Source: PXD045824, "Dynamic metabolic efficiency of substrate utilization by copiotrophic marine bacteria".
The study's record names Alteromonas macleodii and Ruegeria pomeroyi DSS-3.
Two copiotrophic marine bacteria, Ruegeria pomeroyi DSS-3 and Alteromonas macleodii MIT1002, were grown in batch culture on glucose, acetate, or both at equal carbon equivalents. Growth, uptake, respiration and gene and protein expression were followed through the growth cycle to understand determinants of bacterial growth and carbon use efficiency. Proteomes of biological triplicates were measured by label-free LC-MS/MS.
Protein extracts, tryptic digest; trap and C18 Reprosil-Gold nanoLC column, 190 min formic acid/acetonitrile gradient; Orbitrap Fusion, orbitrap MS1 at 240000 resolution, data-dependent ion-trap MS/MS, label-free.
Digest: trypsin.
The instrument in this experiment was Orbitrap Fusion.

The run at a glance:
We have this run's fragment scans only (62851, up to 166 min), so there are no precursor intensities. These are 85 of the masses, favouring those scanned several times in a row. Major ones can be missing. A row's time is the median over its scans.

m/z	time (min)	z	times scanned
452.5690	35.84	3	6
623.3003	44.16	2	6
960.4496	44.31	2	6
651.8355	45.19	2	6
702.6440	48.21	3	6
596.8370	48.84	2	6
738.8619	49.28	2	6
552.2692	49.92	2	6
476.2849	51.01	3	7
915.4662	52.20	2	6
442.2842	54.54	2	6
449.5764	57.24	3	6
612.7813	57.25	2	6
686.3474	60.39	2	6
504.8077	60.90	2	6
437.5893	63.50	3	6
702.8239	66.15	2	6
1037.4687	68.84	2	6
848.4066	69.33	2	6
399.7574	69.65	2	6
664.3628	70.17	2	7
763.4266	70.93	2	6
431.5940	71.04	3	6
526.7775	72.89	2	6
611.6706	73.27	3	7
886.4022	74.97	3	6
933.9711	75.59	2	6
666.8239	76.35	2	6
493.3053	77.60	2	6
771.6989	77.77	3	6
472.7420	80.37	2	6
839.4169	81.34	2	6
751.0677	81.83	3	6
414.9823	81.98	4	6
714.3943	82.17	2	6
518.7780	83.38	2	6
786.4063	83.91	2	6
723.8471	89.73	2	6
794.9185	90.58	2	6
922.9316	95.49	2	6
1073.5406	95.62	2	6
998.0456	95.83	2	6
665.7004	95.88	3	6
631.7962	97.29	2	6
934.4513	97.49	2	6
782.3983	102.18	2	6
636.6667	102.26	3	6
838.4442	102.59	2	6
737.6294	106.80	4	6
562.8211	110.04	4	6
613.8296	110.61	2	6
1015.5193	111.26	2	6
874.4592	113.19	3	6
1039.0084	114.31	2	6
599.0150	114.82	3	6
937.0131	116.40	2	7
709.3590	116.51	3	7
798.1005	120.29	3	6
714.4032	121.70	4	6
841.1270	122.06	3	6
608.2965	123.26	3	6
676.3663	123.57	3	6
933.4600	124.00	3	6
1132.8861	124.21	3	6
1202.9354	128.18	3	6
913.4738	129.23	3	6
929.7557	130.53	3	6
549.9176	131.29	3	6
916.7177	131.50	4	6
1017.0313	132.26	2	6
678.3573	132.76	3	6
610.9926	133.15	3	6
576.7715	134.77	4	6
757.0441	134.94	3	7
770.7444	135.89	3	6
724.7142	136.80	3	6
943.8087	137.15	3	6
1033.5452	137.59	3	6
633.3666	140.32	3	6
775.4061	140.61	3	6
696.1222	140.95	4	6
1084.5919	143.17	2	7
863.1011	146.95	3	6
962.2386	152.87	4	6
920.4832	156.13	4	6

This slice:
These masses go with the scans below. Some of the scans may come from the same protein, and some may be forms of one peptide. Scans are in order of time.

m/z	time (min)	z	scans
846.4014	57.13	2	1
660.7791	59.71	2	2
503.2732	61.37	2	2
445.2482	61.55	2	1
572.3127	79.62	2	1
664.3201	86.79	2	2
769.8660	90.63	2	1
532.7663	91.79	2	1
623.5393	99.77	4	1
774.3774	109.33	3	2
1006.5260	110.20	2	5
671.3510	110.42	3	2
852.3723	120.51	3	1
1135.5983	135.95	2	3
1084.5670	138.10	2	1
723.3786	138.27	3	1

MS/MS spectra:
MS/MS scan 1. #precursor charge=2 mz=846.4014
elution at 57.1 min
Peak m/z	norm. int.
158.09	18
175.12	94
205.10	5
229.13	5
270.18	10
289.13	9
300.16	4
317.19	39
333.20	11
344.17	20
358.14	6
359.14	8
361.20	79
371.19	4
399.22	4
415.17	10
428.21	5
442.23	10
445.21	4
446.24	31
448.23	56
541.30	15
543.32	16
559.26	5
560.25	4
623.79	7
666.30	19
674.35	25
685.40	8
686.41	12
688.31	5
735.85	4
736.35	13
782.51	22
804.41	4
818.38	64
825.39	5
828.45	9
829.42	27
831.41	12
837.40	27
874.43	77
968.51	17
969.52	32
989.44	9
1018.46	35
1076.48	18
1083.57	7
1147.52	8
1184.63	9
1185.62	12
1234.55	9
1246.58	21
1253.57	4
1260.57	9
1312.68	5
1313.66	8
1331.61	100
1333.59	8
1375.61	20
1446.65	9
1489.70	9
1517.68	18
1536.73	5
Assignment: FGRPSASDAEVEEAAR
Certainty: confident, 99%
Ions assigned:
175.12  y1 +R
317.19  y3 +AA
446.24  y4 +E
674.35  y6 +VE
874.43  y8 +AE
989.44  y9 +D
1076.48  y10 +S
1147.52  y11 +A
1234.55  y12 +S
1331.61  y13 +P
666.30  y13^2
205.10  b2 +FG
361.20  b3 +R
818.38  b8
445.21  b9^2 +A
1018.46  b10 +E
559.26  b11^2 +V
1246.58  b12 +E
623.79  b12^2
1375.61  b13 +E
688.31  b13^2
1446.65  b14 +A
1517.68  b15 +A
158.09  y1-NH3
229.13  y2-NH3
735.85  y14-NH3^2
344.17  b3-NH3
333.20  a3
837.40  precursor-H2O^2

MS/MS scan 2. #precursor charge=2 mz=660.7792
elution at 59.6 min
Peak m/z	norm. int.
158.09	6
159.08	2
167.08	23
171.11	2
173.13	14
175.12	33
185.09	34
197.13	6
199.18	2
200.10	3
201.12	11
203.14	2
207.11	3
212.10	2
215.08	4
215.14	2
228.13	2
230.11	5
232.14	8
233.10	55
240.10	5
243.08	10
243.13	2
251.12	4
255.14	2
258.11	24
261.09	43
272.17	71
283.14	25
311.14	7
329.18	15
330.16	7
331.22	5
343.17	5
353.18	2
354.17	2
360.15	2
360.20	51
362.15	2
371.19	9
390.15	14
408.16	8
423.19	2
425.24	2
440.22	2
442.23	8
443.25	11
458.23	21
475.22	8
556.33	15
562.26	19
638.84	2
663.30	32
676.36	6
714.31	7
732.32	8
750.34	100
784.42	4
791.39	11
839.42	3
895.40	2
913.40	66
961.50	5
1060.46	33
Assignment: EMFYSTSDQGR
Certainty: confident, 99%
Ions assigned:
175.12  y1 +R
232.14  y2 +G
360.20  y3 +Q
475.22  y4 +D
562.26  y5 +S
663.30  y6 +T
750.34  y7 +S
913.40  y8 +Y
1060.46  y9 +F
261.09  b2 +EM
408.16  b3 +F
158.09  y1-NH3
343.17  y3-NH3
732.32  y7-H2O
243.08  b2-H2O
390.15  b3-H2O
233.10  a2
283.14  internal-FY-CO
311.14  internal-FY

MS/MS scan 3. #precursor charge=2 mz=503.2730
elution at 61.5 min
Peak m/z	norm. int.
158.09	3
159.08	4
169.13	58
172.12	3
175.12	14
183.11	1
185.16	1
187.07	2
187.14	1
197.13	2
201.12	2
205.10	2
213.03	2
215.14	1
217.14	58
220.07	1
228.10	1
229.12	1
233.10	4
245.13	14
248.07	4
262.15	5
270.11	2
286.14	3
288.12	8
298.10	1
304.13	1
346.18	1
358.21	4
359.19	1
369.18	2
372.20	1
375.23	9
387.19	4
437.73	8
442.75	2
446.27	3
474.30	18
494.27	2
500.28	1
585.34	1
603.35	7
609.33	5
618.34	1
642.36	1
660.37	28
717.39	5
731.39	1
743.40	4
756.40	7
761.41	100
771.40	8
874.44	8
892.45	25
Assignment: IMTGEVLSR
Certainty: confident, 99%
Ions assigned:
175.12  y1 +R
262.15  y2 +S
375.23  y3 +L
474.30  y4 +V
603.35  y5 +E
660.37  y6 +G
761.41  y7 +T
892.45  y8 +M
245.13  b2 +IM
346.18  b3 +T
158.09  y1-NH3
358.21  y3-NH3
585.34  y5-H2O
642.36  y6-H2O
743.40  y7-H2O
372.20  y7-H2O^2
874.44  y8-H2O
437.73  y8-H2O^2
217.14  a2
494.27  precursor-H2O^2
159.08  internal-TG
183.11  internal-LS-H2O
187.07  internal-GE
201.12  internal-LS
205.10  internal-MT-CO
229.12  internal-EV
233.10  internal-MT
270.11  internal-TGE-H2O
286.14  internal-GEV
288.12  internal-TGE
387.19  internal-TGEV

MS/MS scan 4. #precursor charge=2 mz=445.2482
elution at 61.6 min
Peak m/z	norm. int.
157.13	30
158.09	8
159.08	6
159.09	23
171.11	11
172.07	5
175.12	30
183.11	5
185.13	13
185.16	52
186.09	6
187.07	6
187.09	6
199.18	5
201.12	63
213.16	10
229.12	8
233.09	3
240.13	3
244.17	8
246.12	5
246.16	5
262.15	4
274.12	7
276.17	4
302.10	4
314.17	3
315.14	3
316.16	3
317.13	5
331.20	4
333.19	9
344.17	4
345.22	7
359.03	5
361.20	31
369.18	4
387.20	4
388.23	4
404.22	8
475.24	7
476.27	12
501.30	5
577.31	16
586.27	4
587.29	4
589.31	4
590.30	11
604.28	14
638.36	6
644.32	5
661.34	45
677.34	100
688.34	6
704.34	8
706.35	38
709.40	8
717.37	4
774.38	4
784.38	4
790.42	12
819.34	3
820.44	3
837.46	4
Assignment: VISWQTR
Certainty: confident, 99%
Ions assigned:
175.12  y1 +R
276.17  y2 +T
404.22  y3 +Q
590.30  y4 +W
677.34  y5 +S
790.42  y6 +I
213.16  b2 +VI
158.09  y1-NH3
387.20  y3-NH3
185.16  a2
159.09  Imm-W
Probably mixed in: AIEMLASR [z=2] - b2 185.13, y2 262.15, b3 314.17, y3 333.19, y5 577.31, y6 706.35

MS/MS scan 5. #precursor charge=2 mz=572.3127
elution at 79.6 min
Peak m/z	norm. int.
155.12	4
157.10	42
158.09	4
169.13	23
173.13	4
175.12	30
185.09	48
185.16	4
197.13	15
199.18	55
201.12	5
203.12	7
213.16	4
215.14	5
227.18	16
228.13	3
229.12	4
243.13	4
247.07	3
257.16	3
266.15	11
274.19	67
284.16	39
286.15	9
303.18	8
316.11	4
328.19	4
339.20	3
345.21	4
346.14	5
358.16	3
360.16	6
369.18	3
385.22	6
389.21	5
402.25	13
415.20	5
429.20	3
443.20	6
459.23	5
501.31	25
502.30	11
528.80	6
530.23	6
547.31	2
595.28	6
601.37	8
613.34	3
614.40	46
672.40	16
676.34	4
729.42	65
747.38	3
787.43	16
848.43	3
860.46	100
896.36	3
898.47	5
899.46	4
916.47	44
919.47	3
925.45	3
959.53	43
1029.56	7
Assignment: SPVMDIVVQR
Certainty: confident, 99%
Ions assigned:
175.12  y1 +R
303.18  y2 +Q
402.25  y3 +V
501.31  y4 +V
614.40  y5 +I
729.42  y6 +D
860.46  y7 +M
959.53  y8 +V
528.80  y9^2 +P
185.09  b2 +SP
284.16  b3 +V
415.20  b4 +M
530.23  b5 +D
158.09  y1-NH3
286.15  y2-NH3
385.22  y3-NH3
266.15  b3-H2O
157.10  a2
169.13  internal-PV-CO
185.16  internal-IV-CO
197.13  internal-PV
201.12  internal-DI-CO
213.16  internal-IV
228.13  internal-VQ
229.12  internal-DI
247.07  internal-MD
328.19  internal-DIV
346.14  internal-VMD
360.16  internal-MDI
443.20  internal-PVMD
459.23  internal-VMDI
Probably mixed in: IIEDAVIDVR [z=2] - b2 227.18, y2 274.19, y3 389.21, y5 601.37, y6 672.40, y7 787.43, y8 916.47, y9 1029.56

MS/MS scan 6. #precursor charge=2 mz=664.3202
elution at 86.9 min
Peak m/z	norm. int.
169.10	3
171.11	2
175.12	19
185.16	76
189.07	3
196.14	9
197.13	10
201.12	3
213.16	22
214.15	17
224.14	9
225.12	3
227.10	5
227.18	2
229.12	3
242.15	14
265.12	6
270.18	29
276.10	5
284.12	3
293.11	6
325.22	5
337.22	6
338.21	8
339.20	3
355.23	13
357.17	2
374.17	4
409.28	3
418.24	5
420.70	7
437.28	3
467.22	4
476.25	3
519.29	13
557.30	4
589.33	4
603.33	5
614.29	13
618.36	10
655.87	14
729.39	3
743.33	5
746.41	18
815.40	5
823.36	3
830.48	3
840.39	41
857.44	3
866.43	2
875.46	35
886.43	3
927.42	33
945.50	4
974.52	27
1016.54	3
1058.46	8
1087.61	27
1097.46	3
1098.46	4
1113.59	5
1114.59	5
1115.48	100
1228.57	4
Assignment: VIGMSPEFYER
Certainty: confident, 99%
Ions assigned:
175.12  y1 +R
467.22  y3 +YE
614.29  y4 +F
743.33  y5 +E
840.39  y6 +P
420.70  y6^2
927.42  y7 +S
1058.46  y8 +M
1115.48  y9 +G
1228.57  y10 +I
213.16  b2 +VI
270.18  b3 +G
823.36  y6-NH3
1097.46  y9-H2O
1098.46  y9-NH3
185.16  a2
171.11  internal-IG
189.07  internal-GM
227.10  internal-PE
265.12  internal-YE-CO
276.10  internal-GMS
293.11  internal-YE
374.17  internal-PEF
Probably mixed in: QLLVEQVTGSVR [z=2] - b2 242.15, b3 355.23, y4 418.24, y5 519.29, y6 618.36, y7 746.41, y8 875.46, y9 974.52, y10 1087.61

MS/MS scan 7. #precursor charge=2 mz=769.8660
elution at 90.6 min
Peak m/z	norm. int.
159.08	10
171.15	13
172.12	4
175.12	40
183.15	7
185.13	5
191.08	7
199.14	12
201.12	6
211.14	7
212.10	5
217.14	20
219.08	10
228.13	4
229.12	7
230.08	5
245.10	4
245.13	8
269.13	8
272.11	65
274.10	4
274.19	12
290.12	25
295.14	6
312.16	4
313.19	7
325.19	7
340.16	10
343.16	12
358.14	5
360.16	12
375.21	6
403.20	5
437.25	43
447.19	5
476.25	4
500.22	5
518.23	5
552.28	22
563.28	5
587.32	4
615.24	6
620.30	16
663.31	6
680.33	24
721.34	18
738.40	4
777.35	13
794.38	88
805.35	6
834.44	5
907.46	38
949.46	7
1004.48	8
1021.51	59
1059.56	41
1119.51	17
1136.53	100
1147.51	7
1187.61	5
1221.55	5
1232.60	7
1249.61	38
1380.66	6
Assignment: ASMLDNLNQDYVR
Certainty: confident, 99%
Ions assigned:
175.12  y1 +R
274.19  y2 +V
437.25  y3 +Y
552.28  y4 +D
680.33  y5 +Q
794.38  y6 +N
907.46  y7 +L
1021.51  y8 +N
1136.53  y9 +D
1249.61  y10 +L
1380.66  y11 +M
159.08  b2 +AS
290.12  b3 +M
403.20  b4 +L
518.23  b5 +D
663.31  y5-NH3
777.35  y6-NH3
1004.48  y8-NH3
1119.51  y9-NH3
1232.60  y10-NH3
272.11  b3-H2O
500.22  b5-H2O
615.24  b6-NH3
375.21  a4
191.08  internal-SM-CO
201.12  internal-LD-CO
217.14  internal-ML-CO
219.08  internal-SM
228.13  internal-NL
229.12  internal-LD
230.08  internal-DN
245.13  internal-ML
343.16  internal-LDN
358.14  internal-NQD
360.16  internal-MLD
447.19  internal-SMLD

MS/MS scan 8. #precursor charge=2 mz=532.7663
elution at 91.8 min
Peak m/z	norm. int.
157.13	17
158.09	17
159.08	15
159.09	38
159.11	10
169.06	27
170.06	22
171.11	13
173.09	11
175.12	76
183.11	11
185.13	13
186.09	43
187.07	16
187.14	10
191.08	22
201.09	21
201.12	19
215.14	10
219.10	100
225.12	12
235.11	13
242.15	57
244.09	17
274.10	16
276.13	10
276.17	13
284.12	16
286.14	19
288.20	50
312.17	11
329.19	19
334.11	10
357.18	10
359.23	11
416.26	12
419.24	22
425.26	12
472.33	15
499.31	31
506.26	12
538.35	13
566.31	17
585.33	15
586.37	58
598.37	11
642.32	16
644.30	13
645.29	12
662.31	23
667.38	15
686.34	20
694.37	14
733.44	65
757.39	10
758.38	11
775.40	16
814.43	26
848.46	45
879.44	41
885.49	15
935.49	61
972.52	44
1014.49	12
Assignment: LQFTDGLAAE
Certainty: probable, 90%
Ions assigned:
219.10  y2 +AE
242.15  b2 +LQ
662.31  b6
775.40  b7 +L
201.09  y2-H2O
225.12  b2-NH3
644.30  b6-H2O
645.29  b6-NH3
757.39  b7-H2O
758.38  b7-NH3

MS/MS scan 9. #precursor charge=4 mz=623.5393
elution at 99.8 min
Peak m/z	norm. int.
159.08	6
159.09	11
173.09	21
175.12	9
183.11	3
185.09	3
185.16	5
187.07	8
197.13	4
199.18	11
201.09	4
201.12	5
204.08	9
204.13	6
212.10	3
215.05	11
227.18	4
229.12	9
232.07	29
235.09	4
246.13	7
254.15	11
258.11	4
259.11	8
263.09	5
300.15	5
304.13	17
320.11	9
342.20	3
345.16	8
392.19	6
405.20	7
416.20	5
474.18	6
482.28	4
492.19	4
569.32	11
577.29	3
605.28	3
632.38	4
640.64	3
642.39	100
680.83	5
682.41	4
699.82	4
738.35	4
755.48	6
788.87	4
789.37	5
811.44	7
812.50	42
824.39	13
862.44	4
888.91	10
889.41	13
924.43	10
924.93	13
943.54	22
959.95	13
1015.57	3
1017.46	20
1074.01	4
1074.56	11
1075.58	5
Assignment: AC[+57.0215]LLDAAEATDRDYDEISHVAR
Certainty: probable, 90%
Ions assigned:
175.12  y1 +R
482.28  y4 +HVA
569.32  y5 +S
682.41  y6 +I
811.44  y7 +E
680.83  y11^2
738.35  y12^2 +D
788.87  y13^2 +T
824.39  y14^2 +A
888.91  y15^2 +E
924.43  y16^2 +A
959.95  y17^2 +A
1017.46  y18^2 +D
1074.01  y19^2 +L
232.07  b2 +AC[+57.0215]
345.16  b3 +L
204.08  a2
258.11  internal-DAA
300.15  internal-LDA
342.20  internal-LLD
789.37  y13^2 iso1
889.41  y15^2 iso1
924.93  y16^2 iso1

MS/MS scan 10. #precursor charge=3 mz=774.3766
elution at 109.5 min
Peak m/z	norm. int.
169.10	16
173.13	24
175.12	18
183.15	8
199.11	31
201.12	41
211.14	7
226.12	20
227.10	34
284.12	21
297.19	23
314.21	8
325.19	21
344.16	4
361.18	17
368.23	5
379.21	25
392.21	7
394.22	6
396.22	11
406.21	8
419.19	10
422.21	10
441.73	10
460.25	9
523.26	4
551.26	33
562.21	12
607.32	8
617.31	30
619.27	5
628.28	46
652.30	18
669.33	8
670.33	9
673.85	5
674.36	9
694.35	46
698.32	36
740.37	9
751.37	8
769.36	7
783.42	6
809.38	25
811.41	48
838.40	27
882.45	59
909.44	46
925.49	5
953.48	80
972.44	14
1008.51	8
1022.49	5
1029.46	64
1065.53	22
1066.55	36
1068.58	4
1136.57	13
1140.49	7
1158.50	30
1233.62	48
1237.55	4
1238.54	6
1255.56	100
Assignment: AAAAHEFIAALPEGYDSFVGER
Certainty: confident, 99%
Ions assigned:
175.12  y1 +R
361.18  y3 +GE
460.25  y4 +V
607.32  y5 +F
694.35  y6 +S
809.38  y7 +D
972.44  y8 +Y
1029.46  y9 +G
1158.50  y10 +E
1255.56  y11 +P
628.28  y11^2
422.21  b5
551.26  b6 +E
698.32  b7 +F
811.41  b8 +I
406.21  b8^2
882.45  b9 +A
441.73  b9^2
953.48  b10 +A
344.16  y3-NH3
1140.49  y10-H2O
1237.55  y11-H2O
1238.54  y11-NH3
619.27  y11-H2O^2
394.22  a5
523.26  a6
670.33  a7
783.42  a8
925.49  a10
183.15  internal-LP-CO
199.11  internal-PE-CO
211.14  internal-LP
227.10  internal-PE
284.12  internal-PEG
562.21  internal-PEGYD

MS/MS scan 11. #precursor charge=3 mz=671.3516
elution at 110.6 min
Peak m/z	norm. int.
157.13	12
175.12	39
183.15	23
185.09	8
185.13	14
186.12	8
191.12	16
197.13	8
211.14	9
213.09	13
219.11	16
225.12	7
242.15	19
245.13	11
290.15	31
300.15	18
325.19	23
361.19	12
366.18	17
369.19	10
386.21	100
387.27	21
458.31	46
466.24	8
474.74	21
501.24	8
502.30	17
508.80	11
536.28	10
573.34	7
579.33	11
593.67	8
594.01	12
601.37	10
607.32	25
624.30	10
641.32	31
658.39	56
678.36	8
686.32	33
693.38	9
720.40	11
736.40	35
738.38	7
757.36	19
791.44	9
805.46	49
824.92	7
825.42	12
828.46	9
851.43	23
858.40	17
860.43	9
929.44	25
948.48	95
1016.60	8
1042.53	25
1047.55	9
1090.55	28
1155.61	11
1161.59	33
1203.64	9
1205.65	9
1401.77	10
Assignment: IADVGANPINVPDYDGLLR
Certainty: confident, 99%
Ions assigned:
175.12  y1 +R
458.31  y4 +GLL
573.34  y5 +D
736.40  y6 +Y
851.43  y7 +D
948.48  y8 +P
474.74  y8^2
1047.55  y9 +V
1161.59  y10 +N
185.13  b2 +IA
300.15  b3 +D
641.32  b7
738.38  b8 +P
624.30  b7-NH3
157.13  a2
325.19  internal-NPI
Probably mixed in: LQVEHPVTEGIFGVDLVR [z=3] - b2 242.15, y3 387.27, y4 502.30, y5 601.37, b5 607.32, y6 658.39, y7 805.46, b10 1090.55, b11 1203.64, y11 1205.65, y13 1401.77

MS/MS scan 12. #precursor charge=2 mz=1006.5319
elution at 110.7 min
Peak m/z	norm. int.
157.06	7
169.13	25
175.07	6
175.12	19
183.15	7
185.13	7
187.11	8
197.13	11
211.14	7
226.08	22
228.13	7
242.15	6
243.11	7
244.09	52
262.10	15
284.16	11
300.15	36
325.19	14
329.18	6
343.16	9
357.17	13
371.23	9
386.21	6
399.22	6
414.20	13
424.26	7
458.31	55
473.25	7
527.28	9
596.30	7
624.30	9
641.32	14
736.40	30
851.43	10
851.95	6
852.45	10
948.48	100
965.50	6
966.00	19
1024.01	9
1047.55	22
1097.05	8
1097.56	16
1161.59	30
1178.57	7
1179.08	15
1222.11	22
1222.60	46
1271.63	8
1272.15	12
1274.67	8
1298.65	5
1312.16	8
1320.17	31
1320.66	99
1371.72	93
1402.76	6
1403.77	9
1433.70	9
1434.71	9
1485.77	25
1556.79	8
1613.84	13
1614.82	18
Same neutral mass as scan 11, at another charge and at about the same time. Recurring here: that scan's b3, b7, y1, y4, y6, y8, y9 and y10.
Assignment: IADVGANPINVPDYDGLLR
Certainty: probable, 90%
Ions assigned:
175.12  y1 +R
458.31  y4 +GLL
736.40  y6 +YD
948.48  y8 +PD
1047.55  y9 +V
1161.59  y10 +N
1274.67  y11 +I
1371.72  y12 +P
1485.77  y13 +N
1556.79  y14 +A
1613.84  y15 +G
185.13  b2 +IA
300.15  b3 +D
399.22  b4 +V
527.28  b6 +GA
641.32  b7 +N
965.50  b10 +PIN
624.30  b7-NH3
371.23  a4
169.13  internal-VP-CO
183.15  internal-PI-CO
197.13  internal-VP
211.14  internal-PI
228.13  internal-IN
243.11  internal-GAN
325.19  internal-NPI
343.16  internal-ADVG
424.26  internal-PINV

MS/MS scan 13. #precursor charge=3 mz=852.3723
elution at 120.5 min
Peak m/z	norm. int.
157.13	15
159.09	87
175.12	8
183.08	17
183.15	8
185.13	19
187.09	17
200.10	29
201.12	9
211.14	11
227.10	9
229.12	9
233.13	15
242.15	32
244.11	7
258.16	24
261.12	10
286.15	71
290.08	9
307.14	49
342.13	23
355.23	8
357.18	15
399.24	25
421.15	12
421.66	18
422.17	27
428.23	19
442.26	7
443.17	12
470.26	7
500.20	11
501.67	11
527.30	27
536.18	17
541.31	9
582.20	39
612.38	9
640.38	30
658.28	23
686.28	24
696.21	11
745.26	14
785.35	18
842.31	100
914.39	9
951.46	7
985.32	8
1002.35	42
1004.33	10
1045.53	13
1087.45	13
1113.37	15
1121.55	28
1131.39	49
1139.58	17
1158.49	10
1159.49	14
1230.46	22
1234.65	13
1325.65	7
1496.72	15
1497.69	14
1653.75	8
Assignment: VWLQIPEDTGWVEC[+57.0215]PYC[+57.0215]DC[+57.0215]K
Certainty: confident, 99%
Ions assigned:
307.14  y2 +C[+57.0215]K
422.17  y3 +D
582.20  y4 +C[+57.0215]
745.26  y5 +Y
842.31  y6 +P
421.66  y6^2
1002.35  y7 +C[+57.0215]
501.67  y7^2
1131.39  y8 +E
1230.46  y9 +V
286.15  b2 +VW
399.24  b3 +L
527.30  b4 +Q
640.38  b5 +I
1139.58  b10
1325.65  b11 +W
985.32  y7-NH3
1113.37  y8-H2O
1121.55  b10-H2O
258.16  a2
612.38  a5
183.15  internal-IP-CO
201.12  internal-VE-CO
211.14  internal-IP
227.10  internal-PE
229.12  internal-VE
233.13  internal-PY-CO
242.15  internal-LQ
244.11  internal-GW
261.12  internal-PY
290.08  internal-EC[+57.0215]
342.13  internal-PED
355.23  internal-LQI
421.15  internal-C[+57.0215]PY
428.23  internal-WLQ
443.17  internal-PEDT
500.20  internal-PEDTG
536.18  internal-PYC[+57.0215]D
541.31  internal-WLQI
686.28  internal-PEDTGW
696.21  internal-PYC[+57.0215]DC[+57.0215]
159.09  Imm-W

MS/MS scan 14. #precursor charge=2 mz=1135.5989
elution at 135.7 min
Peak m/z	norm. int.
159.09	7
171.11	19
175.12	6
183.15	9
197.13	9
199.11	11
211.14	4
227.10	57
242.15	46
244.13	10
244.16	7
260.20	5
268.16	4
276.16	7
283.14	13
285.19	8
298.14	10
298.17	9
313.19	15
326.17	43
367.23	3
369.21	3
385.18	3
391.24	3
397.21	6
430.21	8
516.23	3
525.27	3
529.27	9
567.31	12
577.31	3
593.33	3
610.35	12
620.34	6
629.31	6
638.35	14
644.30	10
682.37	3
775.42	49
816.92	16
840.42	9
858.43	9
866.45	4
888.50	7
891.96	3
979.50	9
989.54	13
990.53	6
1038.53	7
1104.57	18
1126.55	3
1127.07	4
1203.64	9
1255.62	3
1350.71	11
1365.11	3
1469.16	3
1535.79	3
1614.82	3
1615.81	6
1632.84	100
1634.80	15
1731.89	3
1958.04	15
Assignment: GLAAPEVPGQFVDTLPTWMLK
Certainty: confident, 99%
Ions assigned:
260.20  y2 +LK
391.24  y3 +M
577.31  y4 +W
775.42  y6 +PT
888.50  y7 +L
989.54  y8 +T
1104.57  y9 +D
1203.64  y10 +V
1350.71  y11 +F
1535.79  y13 +GQ
1632.84  y14 +P
816.92  y14^2
866.45  y15^2 +V
979.50  y17^2 +PE
171.11  b2 +GL
242.15  b3 +A
313.19  b4 +A
638.35  b7 +PEV
1614.82  y14-H2O
1615.81  y14-NH3
620.34  b7-H2O
285.19  a4
610.35  a7
183.15  internal-LP-CO
197.13  internal-VP
199.11  internal-PT
211.14  internal-LP
227.10  internal-PE
283.14  internal-PGQ
298.14  internal-APE
326.17  internal-PEV
385.18  internal-PTW
397.21  internal-APEV
430.21  internal-PGQF
529.27  internal-PGQFV
629.31  internal-PTWML
644.30  internal-PGQFVD
159.09  Imm-W

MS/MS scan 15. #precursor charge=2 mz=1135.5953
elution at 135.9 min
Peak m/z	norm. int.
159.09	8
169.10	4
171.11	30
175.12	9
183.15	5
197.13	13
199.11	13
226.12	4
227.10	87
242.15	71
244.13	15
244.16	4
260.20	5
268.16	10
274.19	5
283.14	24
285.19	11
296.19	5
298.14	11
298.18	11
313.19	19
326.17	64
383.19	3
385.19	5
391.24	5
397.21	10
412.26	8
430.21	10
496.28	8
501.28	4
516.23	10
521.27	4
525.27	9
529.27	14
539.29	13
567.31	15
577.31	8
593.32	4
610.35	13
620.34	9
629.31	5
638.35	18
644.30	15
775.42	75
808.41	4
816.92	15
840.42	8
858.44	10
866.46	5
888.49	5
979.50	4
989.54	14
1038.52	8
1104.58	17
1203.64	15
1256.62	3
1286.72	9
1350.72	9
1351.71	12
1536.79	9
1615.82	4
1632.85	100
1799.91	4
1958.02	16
The same precursor as scan 14 and at about the same time. Shared peaks include scan 14's y8, y9, y10, y11, y14, y14^2, y15^2 and y17^2.
Assignment: GLAAPEVPGQFVDTLPTWMLK
Certainty: confident, 99%
Ions assigned:
260.20  y2 +LK
391.24  y3 +M
577.31  y4 +W
775.42  y6 +PT
888.49  y7 +L
989.54  y8 +T
1104.58  y9 +D
1203.64  y10 +V
1350.72  y11 +F
1632.85  y14 +PGQ
816.92  y14^2
866.46  y15^2 +V
1958.02  y17 +PE
979.50  y17^2
171.11  b2 +GL
242.15  b3 +A
313.19  b4 +A
539.29  b6 +PE
638.35  b7 +V
593.32  y10-H2O^2
1615.82  y14-NH3
808.41  y14-NH3^2
521.27  b6-H2O
620.34  b7-H2O
285.19  a4
610.35  a7
169.10  internal-AP
197.13  internal-VP
199.11  internal-PT
227.10  internal-PE
283.14  internal-PGQ
298.14  internal-APE
326.17  internal-PEV
383.19  internal-EVPG
385.19  internal-PTW
397.21  internal-APEV
430.21  internal-PGQF
516.23  internal-PTWM
529.27  internal-PGQFV
629.31  internal-PTWML
644.30  internal-PGQFVD
159.09  Imm-W

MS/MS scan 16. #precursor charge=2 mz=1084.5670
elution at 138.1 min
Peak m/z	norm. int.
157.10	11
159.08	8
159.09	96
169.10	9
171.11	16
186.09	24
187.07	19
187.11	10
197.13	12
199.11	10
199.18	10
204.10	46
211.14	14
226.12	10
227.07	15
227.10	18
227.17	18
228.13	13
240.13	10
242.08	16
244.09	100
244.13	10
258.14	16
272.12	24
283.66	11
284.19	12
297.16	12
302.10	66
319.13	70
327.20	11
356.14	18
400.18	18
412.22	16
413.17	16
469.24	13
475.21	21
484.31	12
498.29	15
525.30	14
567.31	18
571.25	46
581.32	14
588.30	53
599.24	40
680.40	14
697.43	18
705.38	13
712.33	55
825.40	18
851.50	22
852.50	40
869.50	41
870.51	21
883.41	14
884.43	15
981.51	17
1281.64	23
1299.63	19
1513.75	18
Assignment: LGSLLNVTAPEEGWILGVDQG
Certainty: probable, 90%
Ions assigned:
204.10  y2 +QG
319.13  y3 +D
475.21  y5 +GV
588.30  y6 +L
1299.63  y12
171.11  b2 +LG
258.14  b3 +S
484.31  b5 +LL
697.43  b7 +NV
869.50  b9 +TA
186.09  y2-H2O
187.07  y2-NH3
302.10  y3-NH3
400.18  y4-H2O
1281.64  y12-H2O
240.13  b3-H2O
680.40  b7-NH3
851.50  b9-H2O
852.50  b9-NH3
157.10  internal-GV
169.10  internal-AP
199.11  internal-PE-CO
199.18  internal-LL-CO
227.10  internal-PE
227.17  internal-LL
228.13  internal-LN
244.09  internal-DQ
272.12  internal-GVD
284.19  internal-ILG
327.20  internal-LNV
356.14  internal-PEE
413.17  internal-PEEG
599.24  internal-PEEGW
712.33  internal-PEEGWI
159.09  Imm-W

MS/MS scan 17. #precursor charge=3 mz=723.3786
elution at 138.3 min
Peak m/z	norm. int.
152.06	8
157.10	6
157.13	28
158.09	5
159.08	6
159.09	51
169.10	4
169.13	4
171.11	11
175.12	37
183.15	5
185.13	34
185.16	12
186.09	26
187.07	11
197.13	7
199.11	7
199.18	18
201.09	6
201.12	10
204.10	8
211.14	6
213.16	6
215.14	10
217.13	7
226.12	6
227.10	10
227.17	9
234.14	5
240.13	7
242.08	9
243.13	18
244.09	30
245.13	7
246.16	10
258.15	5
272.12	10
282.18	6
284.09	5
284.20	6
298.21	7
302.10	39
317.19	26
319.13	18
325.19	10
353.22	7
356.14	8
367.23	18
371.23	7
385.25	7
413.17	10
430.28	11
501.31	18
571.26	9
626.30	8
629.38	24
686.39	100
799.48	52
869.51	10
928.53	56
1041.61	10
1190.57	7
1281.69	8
The same neutral mass as scan 16, at another charge and at about the same time. The peaks in common include that scan's b2, b3, b9, y2 and y3.
Assignment: LGSLLNVTAPEEGWILGVDQG
Certainty: probable, 90%
Ions assigned:
204.10  y2 +QG
319.13  y3 +D
171.11  b2 +LG
258.15  b3 +S
371.23  b4 +L
869.51  b9
1281.69  b13
186.09  y2-H2O
187.07  y2-NH3
302.10  y3-NH3
240.13  b3-H2O
353.22  b4-H2O
159.09  Imm-W

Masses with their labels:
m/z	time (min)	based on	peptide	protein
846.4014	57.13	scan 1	FGRPSASDAEVEEAAR	ABC transporter, ATP binding/permease protein (Q5LP45)
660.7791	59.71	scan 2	EMFYSTSDQGR	HTH marR-type domain-containing protein (Q5LKN3)
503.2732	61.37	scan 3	IMTGEVLSR	ABC transporter, ATP binding/permease protein (Q5LP45)
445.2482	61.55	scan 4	VISWQTR	Peptide/nickel/opine uptake family ABC transporter, permease protein (Q5LPN3)
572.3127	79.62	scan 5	SPVMDIVVQR	Peptide/nickel/opine uptake family ABC transporter, permease protein (Q5LPN3)
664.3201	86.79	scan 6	VIGMSPEFYER	ABC transporter, ATP binding/permease protein (Q5LP45)
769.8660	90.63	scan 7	ASMLDNLNQDYVR	Peptide/nickel/opine uptake family ABC transporter, permease protein (Q5LPN3)
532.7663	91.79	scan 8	LQFTDGLAAE	ABC transporter, ATP binding/permease protein (Q5LP45)
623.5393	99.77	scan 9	AC[+57.0215]LLDAAEATDRDYDEISHVAR	HTH marR-type domain-containing protein (Q5LKN3)
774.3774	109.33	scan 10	AAAAHEFIAALPEGYDSFVGER	ABC transporter, ATP binding/permease protein (Q5LP45)
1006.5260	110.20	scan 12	IADVGANPINVPDYDGLLR	Methyltransferase, FkbM family (Q5LRV3)
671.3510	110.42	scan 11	IADVGANPINVPDYDGLLR	Methyltransferase, FkbM family (Q5LRV3)
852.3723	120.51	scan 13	VWLQIPEDTGWVEC[+57.0215]PYC[+57.0215]DC[+57.0215]K	Zinc finger CHCC-type domain-containing protein (Q5LLS5)
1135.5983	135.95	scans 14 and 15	GLAAPEVPGQFVDTLPTWMLK	Methyltransferase, FkbM family (Q5LRV3)
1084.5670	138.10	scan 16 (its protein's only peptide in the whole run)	LGSLLNVTAPEEGWILGVDQG	Molybdopterin guanine dinucleotide synthesis (Q5LX89) (rests on one peptide)
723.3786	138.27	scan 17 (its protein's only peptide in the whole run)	LGSLLNVTAPEEGWILGVDQG	Molybdopterin guanine dinucleotide synthesis (Q5LX89) (rests on one peptide)

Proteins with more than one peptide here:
- Scans 1, 3, 6, 8 and 10: 5 peptides of ABC transporter, ATP binding/permease protein (SPO3005, Q5LP45). These scans cover residues 161-180, 496-533 and 634-643 of its 643 residues.
- Scans 2 and 9: 2 peptides of HTH marR-type domain-containing protein (SPOA0348, Q5LKN3). These scans cover residues 119-129 and 141-162 of its 181 residues.
- Scans 4, 5 and 7: 3 peptides of Peptide/nickel/opine uptake family ABC transporter, permease protein (SPO2815, Q5LPN3). These scans cover residues 95-111 and 223-235 of its 335 residues.
- Scans 11, 12, 14 and 15: 2 peptides of Methyltransferase, FkbM family (SPO2020, Q5LRV3). These scans cover residues 38-56 and 287-307 of its 309 residues.